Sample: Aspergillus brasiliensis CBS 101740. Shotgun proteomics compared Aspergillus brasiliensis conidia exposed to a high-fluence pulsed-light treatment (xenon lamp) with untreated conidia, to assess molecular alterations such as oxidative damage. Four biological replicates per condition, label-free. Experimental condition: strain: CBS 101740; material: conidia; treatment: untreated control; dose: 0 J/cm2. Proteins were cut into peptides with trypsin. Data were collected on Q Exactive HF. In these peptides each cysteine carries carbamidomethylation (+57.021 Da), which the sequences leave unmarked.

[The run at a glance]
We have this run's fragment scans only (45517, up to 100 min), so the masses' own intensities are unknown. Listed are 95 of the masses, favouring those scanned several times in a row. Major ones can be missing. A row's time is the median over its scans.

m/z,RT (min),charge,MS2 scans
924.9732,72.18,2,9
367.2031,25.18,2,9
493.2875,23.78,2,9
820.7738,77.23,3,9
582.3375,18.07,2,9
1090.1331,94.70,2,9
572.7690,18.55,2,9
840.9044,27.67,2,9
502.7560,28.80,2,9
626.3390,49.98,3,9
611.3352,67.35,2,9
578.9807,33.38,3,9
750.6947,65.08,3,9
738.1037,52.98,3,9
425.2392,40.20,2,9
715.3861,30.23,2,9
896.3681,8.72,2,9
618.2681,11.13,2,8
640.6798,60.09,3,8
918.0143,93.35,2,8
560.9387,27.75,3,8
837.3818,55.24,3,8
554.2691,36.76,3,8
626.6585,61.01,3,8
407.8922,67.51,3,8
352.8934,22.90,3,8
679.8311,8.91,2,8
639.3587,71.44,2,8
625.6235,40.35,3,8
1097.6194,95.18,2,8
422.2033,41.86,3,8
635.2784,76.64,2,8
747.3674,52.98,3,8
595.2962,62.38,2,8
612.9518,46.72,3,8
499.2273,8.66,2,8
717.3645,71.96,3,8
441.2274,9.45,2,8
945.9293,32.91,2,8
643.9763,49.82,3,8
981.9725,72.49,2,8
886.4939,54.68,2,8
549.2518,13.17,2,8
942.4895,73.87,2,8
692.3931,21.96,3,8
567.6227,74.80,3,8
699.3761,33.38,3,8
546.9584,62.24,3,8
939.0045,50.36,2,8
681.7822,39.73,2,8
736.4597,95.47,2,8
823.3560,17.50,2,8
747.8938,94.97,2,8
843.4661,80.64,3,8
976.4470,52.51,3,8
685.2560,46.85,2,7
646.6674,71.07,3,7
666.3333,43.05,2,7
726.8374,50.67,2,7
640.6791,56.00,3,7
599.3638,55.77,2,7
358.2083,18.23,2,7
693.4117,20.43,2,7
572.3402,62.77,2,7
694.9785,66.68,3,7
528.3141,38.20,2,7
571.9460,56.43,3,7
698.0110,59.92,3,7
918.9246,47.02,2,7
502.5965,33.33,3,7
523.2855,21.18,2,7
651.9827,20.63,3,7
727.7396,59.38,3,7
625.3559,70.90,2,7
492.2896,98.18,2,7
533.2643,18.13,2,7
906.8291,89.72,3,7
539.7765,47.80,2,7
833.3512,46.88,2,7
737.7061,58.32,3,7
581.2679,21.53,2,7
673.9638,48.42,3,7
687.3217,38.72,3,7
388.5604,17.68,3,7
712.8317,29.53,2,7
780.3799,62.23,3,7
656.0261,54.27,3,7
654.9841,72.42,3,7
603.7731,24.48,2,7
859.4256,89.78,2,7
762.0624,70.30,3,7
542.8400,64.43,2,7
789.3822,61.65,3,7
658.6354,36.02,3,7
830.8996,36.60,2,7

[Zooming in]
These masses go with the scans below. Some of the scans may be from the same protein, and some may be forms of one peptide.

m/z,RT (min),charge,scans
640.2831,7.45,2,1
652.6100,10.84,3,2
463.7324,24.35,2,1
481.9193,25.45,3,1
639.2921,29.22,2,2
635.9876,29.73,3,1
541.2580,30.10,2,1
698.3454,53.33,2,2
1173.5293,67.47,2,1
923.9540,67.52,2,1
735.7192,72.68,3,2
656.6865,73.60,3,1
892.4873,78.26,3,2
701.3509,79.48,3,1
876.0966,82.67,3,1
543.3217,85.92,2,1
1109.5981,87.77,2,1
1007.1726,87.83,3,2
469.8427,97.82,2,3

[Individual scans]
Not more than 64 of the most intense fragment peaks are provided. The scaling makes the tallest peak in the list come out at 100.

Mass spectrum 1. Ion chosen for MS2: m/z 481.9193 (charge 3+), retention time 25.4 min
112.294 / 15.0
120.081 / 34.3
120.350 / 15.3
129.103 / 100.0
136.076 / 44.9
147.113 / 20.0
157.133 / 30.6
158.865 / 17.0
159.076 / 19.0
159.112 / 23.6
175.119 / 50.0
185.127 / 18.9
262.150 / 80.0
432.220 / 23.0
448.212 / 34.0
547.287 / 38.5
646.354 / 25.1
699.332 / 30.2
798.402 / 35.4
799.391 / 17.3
Peptide call: KDDPTAAVVVADSR
Confidence in the match: 0.90
Lower-ranked matches: none found
Identified fragments:
175.119  y1
262.150  y2
448.212  y4
547.287  y5
646.354  y6
699.332  b7
798.402  b8

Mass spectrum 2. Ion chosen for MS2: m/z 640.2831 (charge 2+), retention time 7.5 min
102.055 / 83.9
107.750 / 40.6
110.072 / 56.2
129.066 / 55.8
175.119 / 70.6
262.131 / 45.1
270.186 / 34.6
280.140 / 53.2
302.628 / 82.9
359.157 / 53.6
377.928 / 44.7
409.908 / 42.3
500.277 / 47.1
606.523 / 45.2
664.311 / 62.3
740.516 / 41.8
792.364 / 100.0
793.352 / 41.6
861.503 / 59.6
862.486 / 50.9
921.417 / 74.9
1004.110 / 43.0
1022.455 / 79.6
Peptide call: AGETEQQTMER
Confidence in the match: 0.99
Lower-ranked matches: none found
Identified fragments:
102.055  E immonium
129.066  b2
175.119  y1
359.157  b4
664.311  y5
792.364  y6
921.417  y7
1022.455  y8

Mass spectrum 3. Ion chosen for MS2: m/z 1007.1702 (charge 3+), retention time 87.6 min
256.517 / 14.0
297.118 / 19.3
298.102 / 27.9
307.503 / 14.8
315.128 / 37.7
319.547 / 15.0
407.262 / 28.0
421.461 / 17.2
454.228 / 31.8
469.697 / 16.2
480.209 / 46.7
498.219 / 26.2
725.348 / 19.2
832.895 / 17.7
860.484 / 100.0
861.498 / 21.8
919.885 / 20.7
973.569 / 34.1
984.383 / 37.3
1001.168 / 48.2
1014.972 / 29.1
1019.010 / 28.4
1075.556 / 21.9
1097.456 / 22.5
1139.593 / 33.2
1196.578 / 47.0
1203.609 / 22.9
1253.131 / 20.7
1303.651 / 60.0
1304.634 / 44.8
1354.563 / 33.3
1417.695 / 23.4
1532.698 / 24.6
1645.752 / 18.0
Peptide call: QGEVTIDQIWDRFEVDDIPLQDFLK
Confidence in the match: 0.90
Lower-ranked matches: none found
Identified fragments:
297.118  b3-H2O
298.102  b3-NH3
315.128  b3
407.262  y3
454.228  internal PLQD
498.219  b5-NH3
725.348  b7-H2O
860.484  y7
973.569  y8
1001.168  p-H2O 3+
1014.972  b17-H2O 2+
1196.578  y19 2+
1203.609  y10
1253.131  y20 2+
1303.651  y21 2+
1417.695  y23 2+

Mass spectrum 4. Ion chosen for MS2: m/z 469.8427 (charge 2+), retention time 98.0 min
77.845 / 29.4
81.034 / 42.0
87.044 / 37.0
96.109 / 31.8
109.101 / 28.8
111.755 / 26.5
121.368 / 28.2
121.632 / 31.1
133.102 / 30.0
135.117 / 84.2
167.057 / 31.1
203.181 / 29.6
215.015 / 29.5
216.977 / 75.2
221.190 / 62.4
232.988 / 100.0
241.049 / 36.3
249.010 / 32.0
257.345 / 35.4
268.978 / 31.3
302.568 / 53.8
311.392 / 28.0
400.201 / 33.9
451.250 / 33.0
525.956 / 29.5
Peptide call: none found

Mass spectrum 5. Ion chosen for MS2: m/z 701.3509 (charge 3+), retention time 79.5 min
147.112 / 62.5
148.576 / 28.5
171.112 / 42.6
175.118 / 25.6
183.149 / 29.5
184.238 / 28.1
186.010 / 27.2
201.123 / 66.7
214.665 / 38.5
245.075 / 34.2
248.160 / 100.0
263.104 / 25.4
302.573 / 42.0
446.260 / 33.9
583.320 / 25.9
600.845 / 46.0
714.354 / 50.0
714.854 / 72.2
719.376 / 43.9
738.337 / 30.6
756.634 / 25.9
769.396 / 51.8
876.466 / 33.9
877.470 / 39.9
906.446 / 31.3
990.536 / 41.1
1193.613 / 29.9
Peptide call: GLEDFISFTSVHWHLGEK
Confidence in the match: 0.90
Lower-ranked matches: none found
Identified fragments:
147.112  y1
171.112  b2
446.260  y4
583.320  y5
714.354  y12 2+
714.854  y12 2+ isotope
769.396  y6
906.446  y7
1193.613  y10

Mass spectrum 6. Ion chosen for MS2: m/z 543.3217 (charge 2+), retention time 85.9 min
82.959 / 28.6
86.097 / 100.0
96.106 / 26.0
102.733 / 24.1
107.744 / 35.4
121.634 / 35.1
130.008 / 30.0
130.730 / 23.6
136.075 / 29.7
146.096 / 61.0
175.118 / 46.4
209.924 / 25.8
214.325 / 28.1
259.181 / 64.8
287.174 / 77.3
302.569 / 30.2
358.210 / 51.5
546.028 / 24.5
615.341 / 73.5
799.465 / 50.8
Peptide call: no peptide assigned

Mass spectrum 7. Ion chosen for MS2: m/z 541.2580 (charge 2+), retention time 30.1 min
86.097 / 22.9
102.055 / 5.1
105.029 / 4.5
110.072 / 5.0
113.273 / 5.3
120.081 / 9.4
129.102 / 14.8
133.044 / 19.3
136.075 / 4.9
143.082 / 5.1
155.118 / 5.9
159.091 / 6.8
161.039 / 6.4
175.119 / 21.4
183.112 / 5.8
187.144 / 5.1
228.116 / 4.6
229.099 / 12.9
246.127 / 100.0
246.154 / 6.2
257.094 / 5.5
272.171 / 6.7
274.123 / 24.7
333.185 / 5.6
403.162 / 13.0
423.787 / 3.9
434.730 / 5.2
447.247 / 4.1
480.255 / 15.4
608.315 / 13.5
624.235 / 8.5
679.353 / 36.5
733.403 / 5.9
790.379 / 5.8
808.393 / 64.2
Peptide call: CLEAQFSAR
Confidence in the match: 0.99
Lower-ranked matches: none found
Identified fragments:
86.097  L/I immonium
102.055  E immonium
120.081  F immonium
133.044  a1
175.119  y1
246.127  a2
246.154  y2
274.123  b2
333.185  y3
403.162  b3
480.255  y4
608.315  y5
679.353  y6
790.379  y7-H2O
808.393  y7

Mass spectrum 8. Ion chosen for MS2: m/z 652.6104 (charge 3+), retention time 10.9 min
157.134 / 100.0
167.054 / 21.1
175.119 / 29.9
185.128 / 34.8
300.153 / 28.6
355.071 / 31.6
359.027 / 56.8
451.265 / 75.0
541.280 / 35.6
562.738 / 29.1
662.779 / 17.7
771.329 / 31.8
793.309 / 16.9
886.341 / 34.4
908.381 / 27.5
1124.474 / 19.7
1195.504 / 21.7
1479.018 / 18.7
Peptide call: ALDACTEASEHDDGTHAR
Confidence in the match: 0.99
Lower-ranked matches: none found
Identified fragments:
157.134  a2
175.119  y1
185.128  b2
300.153  b3
541.280  y5
562.738  y10 2+
662.779  y12 2+
771.329  y7
793.309  y14 2+
886.341  y16 2+
908.381  y8
1124.474  y10
1195.504  y11

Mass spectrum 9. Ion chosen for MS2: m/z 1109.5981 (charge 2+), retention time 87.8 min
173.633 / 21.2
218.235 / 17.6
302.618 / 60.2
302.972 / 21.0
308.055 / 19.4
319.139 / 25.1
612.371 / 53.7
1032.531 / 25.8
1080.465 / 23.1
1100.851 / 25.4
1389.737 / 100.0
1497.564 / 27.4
Peptide call: NGFVNLALPFLGFSEPIASPK
Confidence in the match: 0.60
Lower-ranked matches: none found
Identified fragments:
319.139  b3
612.371  y6
1032.531  y10
1389.737  y13

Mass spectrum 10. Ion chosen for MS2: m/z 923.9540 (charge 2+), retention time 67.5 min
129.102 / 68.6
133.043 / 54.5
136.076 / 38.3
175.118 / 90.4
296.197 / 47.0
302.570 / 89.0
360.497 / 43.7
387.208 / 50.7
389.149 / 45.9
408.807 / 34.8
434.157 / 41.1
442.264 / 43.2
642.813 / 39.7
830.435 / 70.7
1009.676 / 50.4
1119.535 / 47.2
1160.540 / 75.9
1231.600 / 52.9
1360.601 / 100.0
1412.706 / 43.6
Peptide call: ILCVEATNDGLQLEDR as its M+1 isotope
Confidence in the match: 0.90
Lower-ranked matches: none found
Identified fragments:
133.043  C(cam) immonium
175.118  y1
387.208  b3
389.149  internal CVE
830.435  y7
1160.540  y10
1231.600  y11

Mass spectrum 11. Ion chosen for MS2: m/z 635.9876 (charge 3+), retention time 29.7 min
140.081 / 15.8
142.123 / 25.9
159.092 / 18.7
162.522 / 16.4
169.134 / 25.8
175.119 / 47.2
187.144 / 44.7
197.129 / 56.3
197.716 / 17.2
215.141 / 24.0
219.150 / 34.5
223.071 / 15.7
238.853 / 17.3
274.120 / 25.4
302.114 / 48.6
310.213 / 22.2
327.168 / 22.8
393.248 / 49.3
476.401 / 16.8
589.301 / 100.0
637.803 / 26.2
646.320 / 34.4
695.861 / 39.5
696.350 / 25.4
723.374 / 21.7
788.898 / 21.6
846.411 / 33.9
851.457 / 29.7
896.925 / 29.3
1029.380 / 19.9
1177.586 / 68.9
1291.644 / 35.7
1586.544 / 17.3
Peptide call: ITDWVNPNDKSGEFKR
Confidence in the match: 0.99
Lower-ranked matches: none found
Identified fragments:
159.092  W immonium
175.119  y1
187.144  a2
197.129  b2-H2O
215.141  b2
274.120  internal DW-CO
302.114  internal DW
589.301  y10 2+
637.803  y11-NH3 2+
646.320  y11 2+
695.861  y12 2+
723.374  y6
788.898  y13 2+
846.411  y14 2+
851.457  y7
896.925  y15 2+
1177.586  y10
1291.644  y11

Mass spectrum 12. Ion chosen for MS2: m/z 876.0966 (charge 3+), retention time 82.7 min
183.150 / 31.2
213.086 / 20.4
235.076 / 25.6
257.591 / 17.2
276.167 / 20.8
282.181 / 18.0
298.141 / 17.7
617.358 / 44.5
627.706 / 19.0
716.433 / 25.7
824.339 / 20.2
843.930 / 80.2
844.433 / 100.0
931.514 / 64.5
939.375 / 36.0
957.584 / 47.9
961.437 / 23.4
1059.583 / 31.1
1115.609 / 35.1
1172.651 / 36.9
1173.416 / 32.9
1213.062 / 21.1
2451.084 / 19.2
Peptide call: SM[+15.9949]PGDYYEVDPIALQSQVDILTR
Confidence in the match: 0.90
Lower-ranked matches: none found
Identified fragments:
235.076  b2
276.167  y2
282.181  internal PIA
617.358  y5
716.433  y6
931.514  y8
1059.583  y9
1172.651  y10

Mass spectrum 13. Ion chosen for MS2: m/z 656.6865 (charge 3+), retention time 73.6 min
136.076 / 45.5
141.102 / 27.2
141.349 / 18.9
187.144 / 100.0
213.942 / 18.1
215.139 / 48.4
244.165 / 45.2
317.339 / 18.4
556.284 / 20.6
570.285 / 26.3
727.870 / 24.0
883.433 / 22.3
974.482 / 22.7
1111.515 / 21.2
Peptide call: TILWPVFHYQIPDNPK
Confidence in the match: 0.90
Lower-ranked matches: none found
Identified fragments:
136.076  Y immonium
187.144  a2
215.139  b2
244.165  y2
556.284  y9 2+
570.285  y5
727.870  y12 2+
974.482  y8

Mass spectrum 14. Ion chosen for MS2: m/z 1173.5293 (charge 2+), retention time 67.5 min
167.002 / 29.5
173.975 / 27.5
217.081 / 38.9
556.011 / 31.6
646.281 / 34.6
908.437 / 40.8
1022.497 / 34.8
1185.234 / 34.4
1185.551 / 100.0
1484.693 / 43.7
Peptide call: SEIDSSNEWIYNDVNNGVYK
Confidence in the match: 0.90
Lower-ranked matches: none found
Identified fragments:
217.081  b2
908.437  y8
1022.497  y9
1185.551  y10
1484.693  y12

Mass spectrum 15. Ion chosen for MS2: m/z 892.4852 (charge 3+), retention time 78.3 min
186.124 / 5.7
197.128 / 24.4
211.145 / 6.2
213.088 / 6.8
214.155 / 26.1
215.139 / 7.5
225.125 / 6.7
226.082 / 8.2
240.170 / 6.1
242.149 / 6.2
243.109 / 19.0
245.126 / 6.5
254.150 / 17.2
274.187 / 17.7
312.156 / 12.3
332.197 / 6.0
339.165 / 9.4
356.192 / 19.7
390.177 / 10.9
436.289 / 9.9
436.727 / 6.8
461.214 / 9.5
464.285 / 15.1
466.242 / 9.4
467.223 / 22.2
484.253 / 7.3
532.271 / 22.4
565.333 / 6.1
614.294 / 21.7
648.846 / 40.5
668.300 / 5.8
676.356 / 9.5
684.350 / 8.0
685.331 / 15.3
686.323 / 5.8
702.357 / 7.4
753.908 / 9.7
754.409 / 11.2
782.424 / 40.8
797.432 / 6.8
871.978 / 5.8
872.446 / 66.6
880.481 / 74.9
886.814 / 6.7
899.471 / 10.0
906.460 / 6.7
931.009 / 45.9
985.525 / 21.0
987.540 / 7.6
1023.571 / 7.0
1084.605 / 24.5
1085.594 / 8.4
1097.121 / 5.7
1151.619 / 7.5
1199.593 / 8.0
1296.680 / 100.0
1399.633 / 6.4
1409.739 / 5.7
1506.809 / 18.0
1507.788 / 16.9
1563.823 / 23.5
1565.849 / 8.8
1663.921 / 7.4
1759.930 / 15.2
Peptide call: QINQFAITPVGPLPDVLPKDEEVR
Confidence in the match: 0.99
Lower-ranked matches: none found
Identified fragments:
197.128  internal PV
211.145  internal PL
213.088  internal PD
214.155  a2
215.139  internal IT
225.125  b2-NH3
242.149  b2
243.109  internal NQ
254.150  internal PVG
274.187  y2
312.156  internal PDV
332.197  internal FAI
339.165  b3-NH3
356.192  b3
390.177  internal NQF
436.727  y7 2+
461.214  internal NQFA
464.285  internal PVGPL
466.242  b4-H2O
467.223  b4-NH3
484.253  b4
532.271  y4
614.294  b5-NH3
648.846  y11 2+
684.350  b6-H2O
685.331  b6-NH3
702.357  b6
753.908  y13 2+
754.409  y13 2+ isotope
782.424  y14 2+
797.432  b7-H2O
871.978  y16-NH3 2+
872.446  y7
880.481  y16 2+
886.814  p-NH3 3+
899.471  b8-NH3
931.009  y17 2+
985.525  y8
987.540  y18 2+
1084.605  y9
1151.619  b11-H2O
1296.680  y11
1409.739  y12
1506.809  y13
1563.823  y14
1759.930  y16

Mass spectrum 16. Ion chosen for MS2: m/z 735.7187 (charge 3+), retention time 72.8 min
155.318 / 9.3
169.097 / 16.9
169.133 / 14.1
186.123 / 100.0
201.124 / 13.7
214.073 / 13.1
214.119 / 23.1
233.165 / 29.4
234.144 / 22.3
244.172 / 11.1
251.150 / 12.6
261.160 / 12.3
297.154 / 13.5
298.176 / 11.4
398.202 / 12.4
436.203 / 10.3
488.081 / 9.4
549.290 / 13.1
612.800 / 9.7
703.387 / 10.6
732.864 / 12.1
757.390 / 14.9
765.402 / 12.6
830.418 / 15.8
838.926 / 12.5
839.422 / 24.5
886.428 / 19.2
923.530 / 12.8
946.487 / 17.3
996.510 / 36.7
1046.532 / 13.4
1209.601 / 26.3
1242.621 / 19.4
Peptide call: NVTTLFSSLDKIEAHLSDSK
Confidence in the match: 0.90
Lower-ranked matches: none found
Identified fragments:
186.123  a2
201.124  internal VT
214.119  b2
233.165  internal LF-CO
234.144  y2
251.150  internal HL
261.160  internal LF
297.154  b3-H2O
398.202  b4-H2O
436.203  y4
549.290  y5
757.390  y7
765.402  y14 2+
830.418  y15-NH3 2+
838.926  y15 2+
839.422  y15 2+ isotope
886.428  y8
946.487  b9-NH3
996.510  y18 2+
1242.621  y11

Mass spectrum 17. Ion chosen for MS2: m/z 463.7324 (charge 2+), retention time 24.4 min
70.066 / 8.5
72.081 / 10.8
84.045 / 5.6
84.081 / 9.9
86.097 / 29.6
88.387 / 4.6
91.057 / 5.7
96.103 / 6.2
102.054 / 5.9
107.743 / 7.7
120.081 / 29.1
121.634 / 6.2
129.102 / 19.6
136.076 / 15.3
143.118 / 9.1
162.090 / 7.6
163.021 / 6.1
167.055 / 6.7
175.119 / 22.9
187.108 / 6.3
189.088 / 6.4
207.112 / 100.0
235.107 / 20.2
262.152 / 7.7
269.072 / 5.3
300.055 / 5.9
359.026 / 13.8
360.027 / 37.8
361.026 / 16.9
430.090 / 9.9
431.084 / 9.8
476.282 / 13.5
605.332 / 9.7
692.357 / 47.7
Peptide call: SFSETLSR
Confidence in the match: 0.99
Lower-ranked matches: none found
Identified fragments:
84.045  E-H2O immonium
86.097  L/I immonium
102.054  E immonium
120.081  F immonium
175.119  y1
207.112  a2
235.107  b2
262.152  y2
476.282  y4
692.357  y6

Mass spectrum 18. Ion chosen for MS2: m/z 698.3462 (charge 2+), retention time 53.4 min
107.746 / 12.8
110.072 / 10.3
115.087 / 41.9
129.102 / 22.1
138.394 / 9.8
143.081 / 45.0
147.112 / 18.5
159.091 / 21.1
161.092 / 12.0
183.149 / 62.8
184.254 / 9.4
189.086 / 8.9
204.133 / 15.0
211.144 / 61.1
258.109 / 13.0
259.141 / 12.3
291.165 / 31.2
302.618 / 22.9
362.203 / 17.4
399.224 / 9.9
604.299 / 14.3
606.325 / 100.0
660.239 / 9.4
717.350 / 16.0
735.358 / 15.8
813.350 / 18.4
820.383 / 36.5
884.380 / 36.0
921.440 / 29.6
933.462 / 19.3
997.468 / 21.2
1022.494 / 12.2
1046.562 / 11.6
Peptide call: TSPLLADADFM[+15.9949]AK
Confidence in the match: 0.90
Lower-ranked matches: none found
Identified fragments:
129.102  y1-H2O
147.112  y1
161.092  a2
189.086  b2
399.224  b4
604.299  y11 2+
813.350  y7
820.383  y8-CH4SO
884.380  y8
933.462  y9-CH4SO
997.468  y9

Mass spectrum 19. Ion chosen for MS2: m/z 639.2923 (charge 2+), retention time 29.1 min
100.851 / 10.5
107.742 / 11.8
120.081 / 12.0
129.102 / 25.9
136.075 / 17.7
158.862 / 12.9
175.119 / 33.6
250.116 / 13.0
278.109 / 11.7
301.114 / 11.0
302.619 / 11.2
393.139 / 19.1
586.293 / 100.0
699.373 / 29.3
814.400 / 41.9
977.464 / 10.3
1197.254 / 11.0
Peptide call: ADNYDIPQADR
Confidence in the match: 0.99
Lower-ranked matches: none found
Identified fragments:
136.075  Y immonium
175.119  y1
301.114  b3
393.139  internal DNY
586.293  y5
699.373  y6
814.400  y7
977.464  y8

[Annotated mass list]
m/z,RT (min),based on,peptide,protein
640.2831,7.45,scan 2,AGETEQQTMER,STI1 domain-containing protein (A0A1L9U4F9)
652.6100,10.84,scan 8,ALDACTEASEHDDGTHAR,STI1 domain-containing protein (A0A1L9U4F9)
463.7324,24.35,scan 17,SFSETLSR,Uncharacterized protein (A0A1L9U4S3)
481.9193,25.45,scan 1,KDDPTAAVVVADSR,phosphatidylserine decarboxylase (A0A1L9U9U3)
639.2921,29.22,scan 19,ADNYDIPQADR,Glutathione S-transferase omega-like 2 (A0A1L9U5A7)
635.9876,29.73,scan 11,ITDWVNPNDKSGEFKR,Glutathione S-transferase omega-like 2 (A0A1L9U5A7)
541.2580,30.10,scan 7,CLEAQFSAR,STI1 domain-containing protein (A0A1L9U4F9)
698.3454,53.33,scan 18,TSPLLADADFM[+15.9949]AK,STI1 domain-containing protein (A0A1L9U4F9)
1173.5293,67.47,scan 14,SEIDSSNEWIYNDVNNGVYK,Glutathione S-transferase omega-like 2 (A0A1L9U5A7)
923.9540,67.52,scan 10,ILCVEATNDGLQLEDR as its M+1 isotope,Uncharacterized protein (A0A1L9U4S3)
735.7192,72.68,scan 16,NVTTLFSSLDKIEAHLSDSK,Glutathione S-transferase omega-like 2 (A0A1L9U5A7)
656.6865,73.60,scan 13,TILWPVFHYQIPDNPK,Uncharacterized protein (A0A1L9U4S3)
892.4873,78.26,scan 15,QINQFAITPVGPLPDVLPKDEEVR,Glutathione S-transferase omega-like 2 (A0A1L9U5A7)
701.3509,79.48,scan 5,GLEDFISFTSVHWHLGEK,Glutathione S-transferase omega-like 2 (A0A1L9U5A7)
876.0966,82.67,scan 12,SM[+15.9949]PGDYYEVDPIALQSQVDILTR,phosphatidylserine decarboxylase (A0A1L9U9U3)
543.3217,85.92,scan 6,no label,-
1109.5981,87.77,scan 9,NGFVNLALPFLGFSEPIASPK (uncertain),"Glutathione S-transferase omega-like 2 (A0A1L9U5A7), if the peptide is right"
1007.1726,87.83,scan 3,QGEVTIDQIWDRFEVDDIPLQDFLK,Glutathione S-transferase omega-like 2 (A0A1L9U5A7)
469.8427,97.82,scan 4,no label,-

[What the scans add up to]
- Scans 1 and 12: 2 peptides of phosphatidylserine decarboxylase (ASPBRDRAFT_46668, A0A1L9U9U3). These scans cover residues 135-148 and 214-236 of its 339 residues.
- Scans 2, 7, 8 and 18: 4 peptides of STI1 domain-containing protein (ASPBRDRAFT_420389, A0A1L9U4F9). These scans cover residues 23-35, 345-362 and 371-390 of its 446 residues.
- Scans 3, 5, 11, 14, 15, 16 and 19: 7 peptides of Glutathione S-transferase omega-like 2 (ASPBRDRAFT_59296, A0A1L9U5A7). These scans cover residues 843-853, 924-948, 1120-1135, 1181-1198, 1289-1308, 1321-1340 and 1419-1442 of its 1447 residues. Scan 9 may belong here too.
- Scans 10, 13 and 17: 3 peptides of Uncharacterized protein (ASPBRDRAFT_48613, A0A1L9U4S3). These scans cover residues 257-272, 379-394 and 625-632 of its 926 residues.